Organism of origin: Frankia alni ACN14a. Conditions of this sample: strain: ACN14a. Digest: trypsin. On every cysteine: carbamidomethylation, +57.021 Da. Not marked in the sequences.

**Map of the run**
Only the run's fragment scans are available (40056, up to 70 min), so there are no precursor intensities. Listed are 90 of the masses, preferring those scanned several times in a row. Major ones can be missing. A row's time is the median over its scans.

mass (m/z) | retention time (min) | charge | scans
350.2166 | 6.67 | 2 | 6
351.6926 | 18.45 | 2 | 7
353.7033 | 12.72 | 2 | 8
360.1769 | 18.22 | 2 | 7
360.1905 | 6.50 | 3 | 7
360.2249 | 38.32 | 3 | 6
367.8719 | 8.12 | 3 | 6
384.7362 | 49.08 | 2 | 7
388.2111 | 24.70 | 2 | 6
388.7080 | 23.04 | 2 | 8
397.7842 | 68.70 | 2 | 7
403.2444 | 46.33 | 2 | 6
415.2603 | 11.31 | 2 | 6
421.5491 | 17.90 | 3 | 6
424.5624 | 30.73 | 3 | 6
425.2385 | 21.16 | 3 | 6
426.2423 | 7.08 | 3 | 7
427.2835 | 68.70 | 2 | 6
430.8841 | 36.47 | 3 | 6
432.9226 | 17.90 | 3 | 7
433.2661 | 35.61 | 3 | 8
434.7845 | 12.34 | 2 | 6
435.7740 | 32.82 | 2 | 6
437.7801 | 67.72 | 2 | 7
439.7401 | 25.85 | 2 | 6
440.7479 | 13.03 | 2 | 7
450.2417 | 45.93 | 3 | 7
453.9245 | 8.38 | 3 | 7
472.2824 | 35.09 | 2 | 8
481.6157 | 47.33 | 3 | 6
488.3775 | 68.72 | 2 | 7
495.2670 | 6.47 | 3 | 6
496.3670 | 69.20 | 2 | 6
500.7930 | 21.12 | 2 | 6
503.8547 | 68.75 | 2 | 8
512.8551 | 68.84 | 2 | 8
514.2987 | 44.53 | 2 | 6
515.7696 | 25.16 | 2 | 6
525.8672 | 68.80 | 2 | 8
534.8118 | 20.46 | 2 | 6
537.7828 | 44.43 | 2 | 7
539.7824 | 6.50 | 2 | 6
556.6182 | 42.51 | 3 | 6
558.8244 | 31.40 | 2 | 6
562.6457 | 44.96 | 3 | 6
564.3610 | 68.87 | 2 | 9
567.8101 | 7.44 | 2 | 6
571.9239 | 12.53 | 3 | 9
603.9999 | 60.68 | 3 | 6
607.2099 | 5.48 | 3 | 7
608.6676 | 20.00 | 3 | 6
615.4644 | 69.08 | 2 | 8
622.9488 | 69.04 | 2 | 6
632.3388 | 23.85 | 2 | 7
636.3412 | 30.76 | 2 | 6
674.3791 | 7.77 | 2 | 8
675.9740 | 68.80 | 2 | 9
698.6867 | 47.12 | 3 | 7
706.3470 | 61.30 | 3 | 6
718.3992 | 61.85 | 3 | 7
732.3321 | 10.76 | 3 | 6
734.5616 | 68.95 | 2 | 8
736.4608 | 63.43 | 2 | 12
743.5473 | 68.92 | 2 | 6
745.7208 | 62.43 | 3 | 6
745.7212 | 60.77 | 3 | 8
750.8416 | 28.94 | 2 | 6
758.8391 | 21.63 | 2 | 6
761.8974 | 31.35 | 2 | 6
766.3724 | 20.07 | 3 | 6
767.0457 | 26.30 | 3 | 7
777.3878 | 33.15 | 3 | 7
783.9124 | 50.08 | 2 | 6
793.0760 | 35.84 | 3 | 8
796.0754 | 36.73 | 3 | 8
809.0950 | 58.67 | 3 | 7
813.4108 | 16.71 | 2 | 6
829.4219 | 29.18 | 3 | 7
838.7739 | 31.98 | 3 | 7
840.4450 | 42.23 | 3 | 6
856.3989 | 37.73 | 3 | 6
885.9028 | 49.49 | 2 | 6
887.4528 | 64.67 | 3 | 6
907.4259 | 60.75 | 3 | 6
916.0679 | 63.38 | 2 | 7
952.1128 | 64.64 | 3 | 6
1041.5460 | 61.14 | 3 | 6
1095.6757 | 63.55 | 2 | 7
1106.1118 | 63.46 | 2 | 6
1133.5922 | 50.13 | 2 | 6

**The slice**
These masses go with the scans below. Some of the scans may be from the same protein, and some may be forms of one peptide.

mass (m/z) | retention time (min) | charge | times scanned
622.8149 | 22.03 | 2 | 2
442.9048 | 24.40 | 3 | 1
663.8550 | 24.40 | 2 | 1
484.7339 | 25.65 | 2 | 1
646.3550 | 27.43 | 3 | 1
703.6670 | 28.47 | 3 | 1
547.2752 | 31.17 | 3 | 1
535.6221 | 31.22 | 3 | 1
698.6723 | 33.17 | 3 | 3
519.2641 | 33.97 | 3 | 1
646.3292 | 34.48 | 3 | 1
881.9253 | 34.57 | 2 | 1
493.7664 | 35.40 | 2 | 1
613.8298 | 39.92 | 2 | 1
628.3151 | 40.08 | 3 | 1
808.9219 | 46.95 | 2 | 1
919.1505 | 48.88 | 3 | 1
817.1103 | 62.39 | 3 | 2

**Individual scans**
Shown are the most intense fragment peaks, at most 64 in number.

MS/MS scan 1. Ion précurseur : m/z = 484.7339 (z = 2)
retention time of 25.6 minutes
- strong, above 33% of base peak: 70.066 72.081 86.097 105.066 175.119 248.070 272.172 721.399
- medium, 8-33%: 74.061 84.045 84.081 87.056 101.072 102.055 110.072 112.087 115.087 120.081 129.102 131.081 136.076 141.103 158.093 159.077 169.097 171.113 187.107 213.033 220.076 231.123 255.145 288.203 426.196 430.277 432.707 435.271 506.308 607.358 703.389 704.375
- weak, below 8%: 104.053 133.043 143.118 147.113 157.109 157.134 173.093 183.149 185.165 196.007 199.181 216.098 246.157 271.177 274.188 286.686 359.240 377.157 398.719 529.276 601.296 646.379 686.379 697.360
Call: SCNTAFIR
Est. probability: 99%
From: Penicillin-binding protein transpeptidase domain-containing protein (FRAAL5852, Q0RDI5)
Ions assigned: 86.10 = Imm-L/I, 721.40 = y6, 175.12 = y1, 248.07 = b2, 607.36 = y5, 506.31 = y4, 704.38 = y6-NH3, 220.08 = a2, 435.27 = y3, 288.20 = y2, 87.06 = Imm-N, 120.08 = Imm-F, 112.09 = Imm-R-NH3, 432.71 = y7-NH3 2+, 158.09 = y1-NH3, 703.39 = y6-H2O, 74.06 = Imm-T, 157.11 = y1-H2O, 216.10 = int NT, 271.18 = y2-NH3, 133.04 = Imm-C(cam), 173.09 = int TA

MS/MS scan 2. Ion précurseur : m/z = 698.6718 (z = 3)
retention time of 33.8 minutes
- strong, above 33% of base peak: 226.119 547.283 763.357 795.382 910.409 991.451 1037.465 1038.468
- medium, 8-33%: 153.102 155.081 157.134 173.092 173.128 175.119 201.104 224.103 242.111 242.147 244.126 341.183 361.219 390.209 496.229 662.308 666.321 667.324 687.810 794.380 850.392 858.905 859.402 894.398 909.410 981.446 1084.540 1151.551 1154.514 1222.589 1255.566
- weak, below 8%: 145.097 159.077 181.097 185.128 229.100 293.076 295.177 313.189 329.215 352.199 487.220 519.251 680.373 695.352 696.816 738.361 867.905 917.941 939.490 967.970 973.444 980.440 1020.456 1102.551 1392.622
Call: GTTVQTLHTYPMTDGESVR with an M+1 precursor
Est. probability: 99%
From: Penicillin-binding protein transpeptidase domain-containing protein (FRAAL5852, Q0RDI5)
Ions assigned: 991.45 = y9, 763.36 = y7, 547.28 = y5, 910.41 = b17 2+, 242.11 = b3-H2O, 662.31 = y6, 894.40 = y8, 1154.51 = y10, 1255.57 = y11, 859.40 = y15-NH3 2+, 175.12 = y1, 496.23 = y9 2+, 858.91 = y15-H2O 2+, 201.10 = int PM-CO, 361.22 = y3, 1084.54 = b10-H2O, 341.18 = b4-H2O, 687.81 = y12-H2O 2+, 696.82 = y12 2+, 487.22 = y9-H2O 2+, 1392.62 = y12, 159.08 = b2, 1102.55 = b10, 939.49 = b9, 229.10 = int PM, 867.91 = y15 2+, 973.44 = y9-H2O, 967.97 = y17 2+, 352.20 = int TLH

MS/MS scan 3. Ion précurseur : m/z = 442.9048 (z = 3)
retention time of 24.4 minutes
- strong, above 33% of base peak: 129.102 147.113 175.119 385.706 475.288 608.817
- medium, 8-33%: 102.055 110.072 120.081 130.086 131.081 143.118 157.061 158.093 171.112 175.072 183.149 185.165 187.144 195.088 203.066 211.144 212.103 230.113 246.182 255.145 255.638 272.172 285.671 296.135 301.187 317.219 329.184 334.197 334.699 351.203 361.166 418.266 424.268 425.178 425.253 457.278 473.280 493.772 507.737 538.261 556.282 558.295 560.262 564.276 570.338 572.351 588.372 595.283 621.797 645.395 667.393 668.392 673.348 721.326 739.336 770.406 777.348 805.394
Call: SAHELGSGLGTAVK
Est. probability: 99%
From: Type I-E CRISPR-associated protein Cse2/CasB (FRAAL0454, Q0RTG9)
Ions assigned: 475.29 = y5, 129.10 = y1-H2O, 147.11 = y1, 212.10 = int GTA-H2O, 110.07 = Imm-H, 721.33 = b8-H2O, 130.09 = y1-NH3, 425.18 = b4, 739.34 = b8, 645.40 = y7, 457.28 = y5-H2O, 296.14 = b3, 246.18 = y2, 595.28 = b6, 538.26 = b5, 317.22 = y3, 230.11 = int GTA, 102.06 = Imm-E, 361.17 = b8-H2O 2+, 131.08 = a2, 418.27 = y4, 329.18 = int GLGT, 588.37 = y6

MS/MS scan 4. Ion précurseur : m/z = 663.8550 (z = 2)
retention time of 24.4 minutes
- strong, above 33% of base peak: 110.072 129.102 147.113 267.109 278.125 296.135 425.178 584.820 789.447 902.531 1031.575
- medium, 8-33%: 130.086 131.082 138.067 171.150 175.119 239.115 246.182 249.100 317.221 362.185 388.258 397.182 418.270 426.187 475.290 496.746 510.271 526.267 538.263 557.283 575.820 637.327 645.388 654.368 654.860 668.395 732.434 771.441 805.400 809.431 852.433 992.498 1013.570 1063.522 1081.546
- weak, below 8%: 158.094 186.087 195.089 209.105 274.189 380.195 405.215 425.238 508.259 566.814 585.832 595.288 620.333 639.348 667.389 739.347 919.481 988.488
The same neutral mass as scan 3, in a different charge state and at about the same time. The peaks in common include scan 3's b6, b8, y1, y2, y3, y4, y5 and y7.
Call: SAHELGSGLGTAVK
Est. probability: 99%
From: Type I-E CRISPR-associated protein Cse2/CasB (FRAAL0454, Q0RTG9)
Ions assigned: 110.07 = Imm-H, 584.82 = y12 2+, 296.14 = b3, 425.18 = b4, 902.53 = y10, 789.45 = y9, 1031.58 = y11, 129.10 = y1-H2O, 267.11 = int HE, 147.11 = y1, 278.13 = b3-H2O, 538.26 = b5, 654.86 = precursor-H2O 2+, 246.18 = y2, 130.09 = y1-NH3, 475.29 = y5, 397.18 = a4, 317.22 = y3, 732.43 = y8, 496.75 = b11-H2O 2+, 575.82 = y12-H2O 2+, 852.43 = b9, 362.19 = int HEL-H2O, 239.12 = int HE-CO, 1013.57 = y11-H2O, 510.27 = a5, 645.39 = y7, 249.10 = int HE-H2O, 771.44 = y9-H2O, 1081.55 = b12, 992.50 = b11-H2O, 1063.52 = b12-H2O, 131.08 = a2, 418.27 = y4, 595.29 = b6, 380.20 = int HEL, 209.11 = int AH, 739.35 = b8, 620.33 = y13 2+

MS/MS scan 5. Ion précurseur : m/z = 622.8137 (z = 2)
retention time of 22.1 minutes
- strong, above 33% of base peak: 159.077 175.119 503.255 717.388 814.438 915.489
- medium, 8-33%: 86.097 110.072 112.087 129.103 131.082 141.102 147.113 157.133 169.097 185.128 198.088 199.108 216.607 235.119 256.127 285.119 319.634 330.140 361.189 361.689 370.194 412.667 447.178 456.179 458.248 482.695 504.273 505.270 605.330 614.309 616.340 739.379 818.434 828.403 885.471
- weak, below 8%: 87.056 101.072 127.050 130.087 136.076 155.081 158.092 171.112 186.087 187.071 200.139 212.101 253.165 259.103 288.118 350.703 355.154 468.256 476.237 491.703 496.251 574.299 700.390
Call: ASGNPTTLGEAAR
Est. probability: 99%
From: Transcriptional regulator (FRAAL2703, Q0RMA3)
Ions assigned: 915.49 = y9, 175.12 = y1, 503.26 = y5, 717.39 = y7, 159.08 = b2, 458.25 = y9 2+, 86.10 = Imm-L/I, 818.43 = y8, 616.34 = y6, 330.14 = b4, 112.09 = Imm-R-NH3, 131.08 = a2, 198.09 = b3-H2O, 259.10 = int SGN, 87.06 = Imm-N, 158.09 = y1-NH3

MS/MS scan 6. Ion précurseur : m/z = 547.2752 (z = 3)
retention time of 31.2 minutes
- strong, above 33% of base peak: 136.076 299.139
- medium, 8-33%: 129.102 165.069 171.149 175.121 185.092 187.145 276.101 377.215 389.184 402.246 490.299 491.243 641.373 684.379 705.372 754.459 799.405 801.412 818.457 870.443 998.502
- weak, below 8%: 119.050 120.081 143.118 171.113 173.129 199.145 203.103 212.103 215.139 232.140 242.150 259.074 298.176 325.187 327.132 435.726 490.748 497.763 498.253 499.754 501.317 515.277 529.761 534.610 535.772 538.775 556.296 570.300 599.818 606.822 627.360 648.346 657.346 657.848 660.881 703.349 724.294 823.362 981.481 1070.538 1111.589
Call: YYTTLQADGHLTTR
Est. probability: 99%
From: Type I-E CRISPR-associated protein Cse2/CasB (FRAAL0454, Q0RTG9)
Ions assigned: 136.08 = Imm-Y, 299.14 = a2, 870.44 = y8, 684.38 = y6, 799.41 = y7, 998.50 = y9, 491.24 = y9-NH3 2+, 175.12 = y1, 377.22 = y3, 490.30 = y4, 187.15 = int TL-CO, 185.09 = int TT-H2O, 556.30 = y10 2+, 242.15 = int LQ, 490.75 = y9-H2O 2+, 327.13 = b2, 203.10 = int TT, 1111.59 = y10, 981.48 = y9-NH3, 606.82 = y11 2+, 499.75 = y9 2+, 435.73 = y8 2+, 657.85 = y12 2+ isotope, 627.36 = y5, 657.35 = y12 2+, 648.35 = y12-H2O 2+, 215.14 = int TL

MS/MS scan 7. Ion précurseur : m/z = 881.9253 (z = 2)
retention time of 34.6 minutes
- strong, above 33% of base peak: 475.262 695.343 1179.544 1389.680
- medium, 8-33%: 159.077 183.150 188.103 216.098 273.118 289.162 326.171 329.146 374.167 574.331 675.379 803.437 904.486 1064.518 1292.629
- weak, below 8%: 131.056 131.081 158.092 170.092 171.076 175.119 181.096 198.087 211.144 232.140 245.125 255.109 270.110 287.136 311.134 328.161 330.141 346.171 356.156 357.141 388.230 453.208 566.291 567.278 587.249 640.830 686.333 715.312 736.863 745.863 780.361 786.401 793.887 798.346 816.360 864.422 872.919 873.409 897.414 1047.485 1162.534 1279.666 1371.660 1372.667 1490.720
Call: SANTPLDCTQTVSVGGR
Est. probability: 99%
From: Penicillin-binding protein transpeptidase domain-containing protein (FRAAL5852, Q0RDI5)
Ions assigned: 1389.68 = y13, 695.34 = y13 2+, 1179.54 = y11, 475.26 = y5, 289.16 = y3, 1064.52 = y10, 374.17 = b4, 216.10 = int NT, 675.38 = y7, 904.49 = y9, 1292.63 = y12, 803.44 = y8, 273.12 = b3, 159.08 = b2, 326.17 = int PLD, 574.33 = y6, 188.10 = int NT-CO, 183.15 = int PL-CO, 356.16 = b4-H2O, 175.12 = y1, 131.08 = a2, 793.89 = y15-H2O 2+, 388.23 = y4, 1490.72 = y14, 211.14 = int PL, 745.86 = y14 2+, 1372.67 = y13-H2O isotope, 198.09 = int NT-H2O, 1371.66 = y13-H2O, 686.33 = y13-H2O 2+, 232.14 = y2, 873.41 = precursor-NH3 2+, 736.86 = y14-H2O 2+, 872.92 = precursor-H2O 2+, 715.31 = int PLDCTQ, 587.25 = int PLDCT, 453.21 = b5-H2O, 245.13 = a3, 566.29 = b6-H2O, 346.17 = a4, 287.14 = int ANT, 567.28 = b6-NH3, 158.09 = y1-NH3, 1047.49 = y10-NH3, 357.14 = b4-NH3, 255.11 = b3-H2O

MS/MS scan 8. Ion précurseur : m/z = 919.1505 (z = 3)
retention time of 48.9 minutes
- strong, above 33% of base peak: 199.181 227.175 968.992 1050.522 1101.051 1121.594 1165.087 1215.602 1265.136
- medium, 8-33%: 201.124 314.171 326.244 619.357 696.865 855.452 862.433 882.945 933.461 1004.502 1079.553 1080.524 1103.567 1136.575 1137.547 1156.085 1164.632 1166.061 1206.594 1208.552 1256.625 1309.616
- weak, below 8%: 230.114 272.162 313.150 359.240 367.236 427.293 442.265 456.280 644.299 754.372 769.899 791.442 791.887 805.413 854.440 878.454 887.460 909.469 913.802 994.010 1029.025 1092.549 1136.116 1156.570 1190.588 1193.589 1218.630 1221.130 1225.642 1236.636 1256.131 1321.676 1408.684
Call: LLVTGATYTAGSIDRN(deam)GTTATAPYLAR
Est. probability: 98%
From: Penicillin-binding protein transpeptidase domain-containing protein (FRAAL5852, Q0RDI5)
Ions assigned: 1215.60 = y24 2+, 1165.09 = y23 2+, 227.18 = b2, 199.18 = a2, 1121.59 = y11, 1101.05 = y21 2+, 1265.14 = y25 2+, 1050.52 = y20 2+, 968.99 = y19 2+, 1136.58 = y22 2+, 882.95 = y17 2+, 696.87 = y13 2+, 1206.59 = y24-H2O 2+, 326.24 = b3, 201.12 = int VT, 619.36 = y5, 1256.63 = y25-NH3 2+, 1190.59 = b24-NH3 2+, 1156.57 = y23-NH3 2+, 359.24 = y3, 854.44 = y16 2+, 1236.64 = y12, 230.11 = int TGA, 1321.68 = y26 2+, 1256.13 = y25-H2O 2+, 791.44 = y7, 427.29 = b4, 909.47 = y18-H2O 2+, 754.37 = y14 2+

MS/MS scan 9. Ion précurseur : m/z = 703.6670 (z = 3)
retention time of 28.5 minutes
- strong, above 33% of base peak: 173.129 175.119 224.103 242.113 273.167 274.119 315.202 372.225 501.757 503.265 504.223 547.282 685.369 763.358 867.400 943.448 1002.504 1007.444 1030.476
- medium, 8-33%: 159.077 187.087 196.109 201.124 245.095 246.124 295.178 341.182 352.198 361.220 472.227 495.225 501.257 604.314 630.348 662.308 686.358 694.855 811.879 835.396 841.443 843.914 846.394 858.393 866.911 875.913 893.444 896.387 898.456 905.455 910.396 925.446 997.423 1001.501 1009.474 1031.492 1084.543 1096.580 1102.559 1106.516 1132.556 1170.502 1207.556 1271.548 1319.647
Call: GTTVQTLHTYPM(ox)TDGESVR
Est. probability: 99%
From: Penicillin-binding protein transpeptidase domain-containing protein (FRAAL5852, Q0RDI5)
Ions assigned: 943.45 = y9-CH4SO, 242.11 = b3-H2O, 1007.44 = y9, 504.22 = y9 2+, 547.28 = y5, 763.36 = y7, 175.12 = y1, 867.40 = y15-NH3 2+, 1170.50 = y10, 662.31 = y6, 1271.55 = y11, 341.18 = b4-H2O, 1207.56 = y11-CH4SO, 472.23 = y9-CH4SO 2+, 846.39 = y8-CH4SO, 1106.52 = y10-CH4SO, 1102.56 = b10, 361.22 = y3, 495.23 = y9-H2O 2+, 925.45 = y16 2+, 910.40 = y8, 866.91 = y15-H2O 2+, 893.44 = y16-CH4SO 2+, 843.91 = y15-CH4SO 2+, 159.08 = b2, 811.88 = y14 2+, 875.91 = y15 2+, 352.20 = int TLH, 1084.54 = b10-H2O

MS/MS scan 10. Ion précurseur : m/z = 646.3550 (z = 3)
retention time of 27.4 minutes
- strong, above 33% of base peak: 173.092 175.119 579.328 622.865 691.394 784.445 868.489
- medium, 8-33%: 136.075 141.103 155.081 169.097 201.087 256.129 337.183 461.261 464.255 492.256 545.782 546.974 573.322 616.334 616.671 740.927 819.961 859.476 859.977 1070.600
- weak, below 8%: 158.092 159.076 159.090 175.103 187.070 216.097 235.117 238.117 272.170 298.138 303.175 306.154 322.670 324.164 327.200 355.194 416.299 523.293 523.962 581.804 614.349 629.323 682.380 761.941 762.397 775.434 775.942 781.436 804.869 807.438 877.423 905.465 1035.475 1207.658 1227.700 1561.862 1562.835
Call: AEPASVHPALRPGLHLDR with an M+1 precursor
Est. probability: 90%
From: Penicillin-binding protein transpeptidase domain-containing protein (FRAAL5852, Q0RDI5)
Ions assigned: 622.87 = y11 2+, 579.33 = y16 3+, 691.39 = y12 2+, 868.49 = y16 2+, 175.12 = y1, 784.45 = y14 2+, 173.09 = a2, 819.96 = y15 2+, 169.10 = int PA, 256.13 = int PAS, 141.10 = int PA-CO, 201.09 = b2, 740.93 = y13 2+, 492.26 = int PASVH, 155.08 = int PG, 859.98 = y16-NH3 2+, 546.97 = y15 3+, 859.48 = y16-H2O 2+, 238.12 = int PAS-H2O, 159.08 = int AS, 775.94 = y14-H2O 2+ isotope, 614.35 = y11-NH3 2+, 1227.70 = y11-NH3, 775.43 = y14-H2O 2+, 158.09 = y1-NH3, 324.16 = int SVH, 298.14 = b3, 306.15 = int HPA, 235.12 = int HP

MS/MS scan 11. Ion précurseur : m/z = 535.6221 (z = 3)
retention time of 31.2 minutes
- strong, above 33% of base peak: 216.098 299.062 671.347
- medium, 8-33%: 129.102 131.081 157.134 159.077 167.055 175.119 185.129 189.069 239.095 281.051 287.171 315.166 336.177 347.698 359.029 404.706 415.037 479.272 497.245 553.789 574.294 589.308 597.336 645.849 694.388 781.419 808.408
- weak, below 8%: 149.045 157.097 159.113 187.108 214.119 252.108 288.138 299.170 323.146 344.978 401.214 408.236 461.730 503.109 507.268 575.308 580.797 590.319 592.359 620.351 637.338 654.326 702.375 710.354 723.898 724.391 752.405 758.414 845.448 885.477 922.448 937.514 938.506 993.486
Call: TGGVLALANHPPSGASR
Est. probability: 99%
From: Penicillin-binding protein transpeptidase domain-containing protein (FRAAL5852, Q0RDI5)
Ions assigned: 671.35 = y7, 216.10 = b3, 287.17 = a4, 645.85 = y13 2+, 589.31 = y12 2+, 159.08 = b2, 129.10 = int GV-CO, 553.79 = y11 2+, 574.29 = y6, 336.18 = y7 2+, 315.17 = b4, 175.12 = y1, 185.13 = int LA, 808.41 = y8, 157.13 = int LA-CO, 497.25 = y10 2+, 404.71 = y8 2+, 131.08 = a2, 922.45 = y9, 993.49 = y10, 157.10 = int GV, 299.17 = int LAN, 637.34 = y13-NH3 2+, 654.33 = y7-NH3, 252.11 = int NH, 461.73 = y9 2+, 580.80 = y12-NH3 2+, 323.15 = int ANH, 214.12 = int GGV, 752.41 = y16 2+, 723.90 = y15 2+
Further peaks fit a co-eluting peptide: MGVSPPVPER [z=2] - 189.07 = b2, 288.14 = b3, 401.21 = y3, 597.34 = y5, 694.39 = y6, 781.42 = y7, 937.51 = y9

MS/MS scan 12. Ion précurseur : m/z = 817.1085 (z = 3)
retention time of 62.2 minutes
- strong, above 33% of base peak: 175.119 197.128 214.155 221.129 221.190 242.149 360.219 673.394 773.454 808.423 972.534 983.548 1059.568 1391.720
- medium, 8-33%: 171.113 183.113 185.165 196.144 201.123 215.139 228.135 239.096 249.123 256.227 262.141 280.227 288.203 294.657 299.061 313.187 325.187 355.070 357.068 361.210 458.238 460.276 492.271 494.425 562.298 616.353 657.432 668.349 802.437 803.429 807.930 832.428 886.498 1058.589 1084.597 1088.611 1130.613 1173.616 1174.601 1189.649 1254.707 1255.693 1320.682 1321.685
Call: no peptide assigned
Seems to contain ions of: QIAFNSGLEGGVVVDK [z=2] - 242.15 = b2, 262.14 = y2, 313.19 = b3, 361.21 = y3, 460.28 = y4, 972.53 = y10, 1059.57 = y11, 1173.62 = y12, 1320.68 = y13, 1391.72 = y14

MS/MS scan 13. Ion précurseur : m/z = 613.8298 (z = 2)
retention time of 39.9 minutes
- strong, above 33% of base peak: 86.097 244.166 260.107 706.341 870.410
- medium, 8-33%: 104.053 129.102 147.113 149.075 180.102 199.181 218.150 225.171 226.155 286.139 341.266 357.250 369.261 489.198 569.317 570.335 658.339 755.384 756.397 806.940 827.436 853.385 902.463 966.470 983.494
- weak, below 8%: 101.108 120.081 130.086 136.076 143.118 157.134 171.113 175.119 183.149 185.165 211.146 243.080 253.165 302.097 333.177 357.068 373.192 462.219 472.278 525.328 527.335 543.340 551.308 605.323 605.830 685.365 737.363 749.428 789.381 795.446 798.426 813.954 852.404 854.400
Call: GDLLAADGQPLR with an M+1 precursor
Est. probability: 75%
Alternative assignments: another sequence or form [25%]
From: Penicillin-binding protein transpeptidase domain-containing protein (FRAAL5852, Q0RDI5), if the peptide is right
Ions assigned: 86.10 = Imm-L/I, 827.44 = y8, 756.40 = y7, 570.34 = y5, 286.14 = b3, 175.12 = y1, 685.37 = y6

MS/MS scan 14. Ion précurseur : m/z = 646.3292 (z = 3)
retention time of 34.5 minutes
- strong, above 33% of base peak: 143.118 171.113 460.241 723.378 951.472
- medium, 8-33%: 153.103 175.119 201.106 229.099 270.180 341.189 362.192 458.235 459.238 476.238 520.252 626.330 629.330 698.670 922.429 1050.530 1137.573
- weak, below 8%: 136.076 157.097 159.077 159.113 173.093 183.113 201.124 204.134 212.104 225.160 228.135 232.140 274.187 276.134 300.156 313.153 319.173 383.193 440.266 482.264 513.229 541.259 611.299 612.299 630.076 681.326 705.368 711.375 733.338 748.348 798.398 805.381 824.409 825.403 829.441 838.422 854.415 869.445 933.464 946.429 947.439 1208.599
Call: AVVTEGTAASVPMPGEVHGK
Est. probability: 99%
From: Penicillin-binding protein transpeptidase domain-containing protein (FRAAL5852, Q0RDI5)
Ions assigned: 951.47 = y9, 723.38 = y7, 171.11 = b2, 143.12 = a2, 201.11 = int PM-CO, 362.19 = y7 2+, 341.19 = y3, 229.10 = int PM, 1137.57 = y11, 153.10 = b2-H2O, 520.25 = int PGEVH, 476.24 = y9 2+, 270.18 = b3, 626.33 = y6, 1050.53 = y10, 1208.60 = y12, 854.42 = y8, 440.27 = y4, 201.12 = int VT, 869.45 = b10-H2O, 183.11 = int VT-H2O, 383.19 = int PGEV, 705.37 = y7-H2O, 711.38 = b8-H2O, 204.13 = y2, 173.09 = int TA, 482.26 = b5-H2O, 825.40 = y17-H2O 2+, 933.46 = y19 2+, 159.08 = int GT

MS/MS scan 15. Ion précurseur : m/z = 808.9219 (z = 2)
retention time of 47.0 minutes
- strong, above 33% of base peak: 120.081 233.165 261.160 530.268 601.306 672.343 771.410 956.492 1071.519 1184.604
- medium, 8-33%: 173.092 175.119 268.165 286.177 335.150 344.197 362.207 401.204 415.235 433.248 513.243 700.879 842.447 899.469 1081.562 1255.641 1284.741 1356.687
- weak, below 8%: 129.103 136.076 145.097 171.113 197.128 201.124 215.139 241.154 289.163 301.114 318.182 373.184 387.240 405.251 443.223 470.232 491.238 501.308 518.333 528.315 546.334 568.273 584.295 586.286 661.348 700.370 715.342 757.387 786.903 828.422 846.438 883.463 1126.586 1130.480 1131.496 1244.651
Call: FLTALDGGAVAAPGSGGR
Est. probability: 99%
From: Penicillin-binding protein transpeptidase domain-containing protein (FRAAL5852, Q0RDI5)
Ions assigned: 530.27 = y6, 1071.52 = y13, 956.49 = y12, 672.34 = y8, 771.41 = y9, 601.31 = y7, 233.17 = a2, 261.16 = b2, 1184.60 = y14, 120.08 = Imm-F, 899.47 = y11, 344.20 = b3-H2O, 415.24 = b4-H2O, 362.21 = b3, 842.45 = y10, 173.09 = int TA, 1255.64 = y15, 286.18 = int LTA, 433.25 = b4, 1356.69 = y16, 175.12 = y1, 513.24 = y6-NH3, 401.20 = int TALD, 268.17 = int LTA-H2O, 215.14 = int LT, 145.10 = int TA-CO, 171.11 = int AV, 289.16 = y3, 470.23 = y12-NH3 2+, 518.33 = a5, 584.30 = y14-NH3 2+, 405.25 = a4, 546.33 = b5, 828.42 = b9-H2O, 528.32 = b5-H2O, 700.37 = b7-H2O, 197.13 = int LT-H2O, 301.11 = int DGGA, 846.44 = b9, 757.39 = b8-H2O

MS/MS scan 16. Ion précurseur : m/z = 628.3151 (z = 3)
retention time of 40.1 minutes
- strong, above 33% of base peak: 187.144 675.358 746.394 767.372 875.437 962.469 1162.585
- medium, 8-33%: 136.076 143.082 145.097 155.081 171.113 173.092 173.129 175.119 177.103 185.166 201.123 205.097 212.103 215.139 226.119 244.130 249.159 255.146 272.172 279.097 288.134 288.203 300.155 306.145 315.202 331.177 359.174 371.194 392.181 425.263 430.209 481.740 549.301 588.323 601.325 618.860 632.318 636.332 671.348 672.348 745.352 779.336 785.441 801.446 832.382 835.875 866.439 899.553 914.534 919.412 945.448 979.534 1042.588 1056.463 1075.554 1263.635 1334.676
Call: FGTAATATSLSEASYHLR
Est. probability: 99%
From: Type I-E CRISPR-associated protein Cse2/CasB (FRAAL0454, Q0RTG9)
Ions assigned: 962.47 = y8, 746.39 = y6, 875.44 = y7, 675.36 = y5, 1162.59 = y10, 175.12 = y1, 205.10 = b2, 136.08 = Imm-Y, 173.09 = int TA, 1075.55 = y9, 1263.64 = y11, 145.10 = int TA-CO, 226.12 = int TAA-H2O, 425.26 = y3, 288.13 = b3-H2O, 588.32 = y4, 306.15 = b3, 155.08 = int TA-H2O, 288.20 = y2, 177.10 = a2, 1334.68 = y12, 359.17 = b4-H2O, 173.13 = int SL-CO, 201.12 = int SL, 632.32 = y11 2+, 481.74 = y8 2+, 430.21 = b5-H2O, 143.08 = int AA, 945.45 = y8-NH3, 244.13 = int TAA
Further peaks fit a co-eluting peptide: YDLVMSATTTR [z=2] - 279.10 = b2, 392.18 = b3, 549.30 = y5, 636.33 = y6, 767.37 = y7, 866.44 = y8

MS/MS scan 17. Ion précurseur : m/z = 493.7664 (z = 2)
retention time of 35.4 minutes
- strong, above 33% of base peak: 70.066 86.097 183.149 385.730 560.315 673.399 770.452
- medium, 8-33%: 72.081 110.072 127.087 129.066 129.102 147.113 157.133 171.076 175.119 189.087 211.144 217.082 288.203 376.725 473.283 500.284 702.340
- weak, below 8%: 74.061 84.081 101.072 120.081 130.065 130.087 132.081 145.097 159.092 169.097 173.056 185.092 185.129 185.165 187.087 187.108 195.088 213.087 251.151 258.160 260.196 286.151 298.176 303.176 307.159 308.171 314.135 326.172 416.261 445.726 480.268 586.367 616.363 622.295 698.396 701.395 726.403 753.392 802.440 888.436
Call: TDPLSGLQR
Est. probability: 99%
From: Penicillin-binding protein transpeptidase domain-containing protein (FRAAL5852, Q0RDI5)
Ions assigned: 560.32 = y5, 385.73 = y7 2+, 183.15 = int PL-CO, 70.07 = Imm-P, 770.45 = y7, 86.10 = Imm-L/I, 673.40 = y6, 211.14 = int PL, 217.08 = b2, 189.09 = a2, 175.12 = y1, 473.28 = y4, 376.73 = y7-H2O 2+, 74.06 = a1, 298.18 = int PLS, 286.15 = y2-NH3, 101.07 = Imm-Q, 416.26 = y3, 314.14 = b3, 213.09 = int DP, 303.18 = y2, 326.17 = int DPL, 185.09 = int DP-CO

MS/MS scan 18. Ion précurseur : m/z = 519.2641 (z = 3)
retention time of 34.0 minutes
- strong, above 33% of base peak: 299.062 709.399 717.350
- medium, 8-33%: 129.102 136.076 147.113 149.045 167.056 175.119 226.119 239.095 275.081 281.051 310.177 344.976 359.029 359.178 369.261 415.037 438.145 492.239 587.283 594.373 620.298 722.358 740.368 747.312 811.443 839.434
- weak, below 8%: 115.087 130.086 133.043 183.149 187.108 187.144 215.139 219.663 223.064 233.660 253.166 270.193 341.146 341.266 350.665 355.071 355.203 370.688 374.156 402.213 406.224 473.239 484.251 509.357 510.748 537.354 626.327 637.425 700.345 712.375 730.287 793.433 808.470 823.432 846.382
Call: GVGREPGSVPQMWR
Est. probability: 90%
From: Type I-E CRISPR-associated protein Cse2/CasB (FRAAL0454, Q0RTG9)
Ions assigned: 717.35 = y5, 359.18 = y5 2+, 740.37 = b8, 811.44 = a9, 722.36 = b8-H2O, 129.10 = a2, 620.30 = y4, 175.12 = y1, 839.43 = b9, 492.24 = y3, 700.35 = y12 2+, 350.67 = y5-NH3 2+, 712.38 = a8, 370.69 = b8 2+
Further peaks fit a co-eluting peptide: LRVPAGDVCNYYK [z=3] - 147.11 = y1, 270.19 = b2, 310.18 = y2, 369.26 = b3, 473.24 = y3, 537.35 = b5, 587.28 = y4, 594.37 = b6, 709.40 = b7, 747.31 = y5, 808.47 = b8, 846.38 = y6

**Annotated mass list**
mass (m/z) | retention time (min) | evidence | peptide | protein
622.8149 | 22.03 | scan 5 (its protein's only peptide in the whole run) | ASGNPTTLGEAAR | Transcriptional regulator (Q0RMA3) (rests on one peptide)
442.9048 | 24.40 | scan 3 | SAHELGSGLGTAVK | Type I-E CRISPR-associated protein Cse2/CasB (Q0RTG9)
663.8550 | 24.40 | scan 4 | SAHELGSGLGTAVK | Type I-E CRISPR-associated protein Cse2/CasB (Q0RTG9)
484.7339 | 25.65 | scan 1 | SCNTAFIR | Penicillin-binding protein transpeptidase domain-containing protein (Q0RDI5)
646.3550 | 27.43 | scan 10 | AEPASVHPALRPGLHLDR with an M+1 precursor | Penicillin-binding protein transpeptidase domain-containing protein (Q0RDI5)
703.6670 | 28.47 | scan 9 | GTTVQTLHTYPM(ox)TDGESVR | Penicillin-binding protein transpeptidase domain-containing protein (Q0RDI5)
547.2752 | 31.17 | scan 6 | YYTTLQADGHLTTR | Type I-E CRISPR-associated protein Cse2/CasB (Q0RTG9)
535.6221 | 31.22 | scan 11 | TGGVLALANHPPSGASR | Penicillin-binding protein transpeptidase domain-containing protein (Q0RDI5)
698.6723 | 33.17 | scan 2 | GTTVQTLHTYPMTDGESVR with an M+1 precursor | Penicillin-binding protein transpeptidase domain-containing protein (Q0RDI5)
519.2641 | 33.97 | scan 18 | GVGREPGSVPQMWR | Type I-E CRISPR-associated protein Cse2/CasB (Q0RTG9)
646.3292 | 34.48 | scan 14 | AVVTEGTAASVPMPGEVHGK | Penicillin-binding protein transpeptidase domain-containing protein (Q0RDI5)
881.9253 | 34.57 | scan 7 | SANTPLDCTQTVSVGGR | Penicillin-binding protein transpeptidase domain-containing protein (Q0RDI5)
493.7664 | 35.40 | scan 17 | TDPLSGLQR | Penicillin-binding protein transpeptidase domain-containing protein (Q0RDI5)
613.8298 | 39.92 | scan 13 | GDLLAADGQPLR with an M+1 precursor (uncertain) | Penicillin-binding protein transpeptidase domain-containing protein (Q0RDI5), if the peptide is right
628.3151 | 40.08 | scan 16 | FGTAATATSLSEASYHLR | Type I-E CRISPR-associated protein Cse2/CasB (Q0RTG9)
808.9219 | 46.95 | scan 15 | FLTALDGGAVAAPGSGGR | Penicillin-binding protein transpeptidase domain-containing protein (Q0RDI5)
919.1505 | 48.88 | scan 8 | LLVTGATYTAGSIDRN(deam)GTTATAPYLAR | Penicillin-binding protein transpeptidase domain-containing protein (Q0RDI5)
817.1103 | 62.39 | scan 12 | unknown | -

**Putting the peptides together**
- Scans 1, 2, 7, 8, 9, 10, 11, 14, 15 and 17: 9 peptides of Penicillin-binding protein transpeptidase domain-containing protein (FRAAL5852, Q0RDI5). These scans cover residues 129-155, 184-201, 233-241, 261-279, 311-327, 353-369, 391-398, 499-518 and 566-583 of its 583 residues. Scan 13 may belong here too.
- Scans 3, 4, 6, 16 and 18: 4 peptides of Type I-E CRISPR-associated protein Cse2/CasB (FRAAL0454, Q0RTG9). These scans cover residues 4-31, 52-65 and 82-99 of its 158 residues.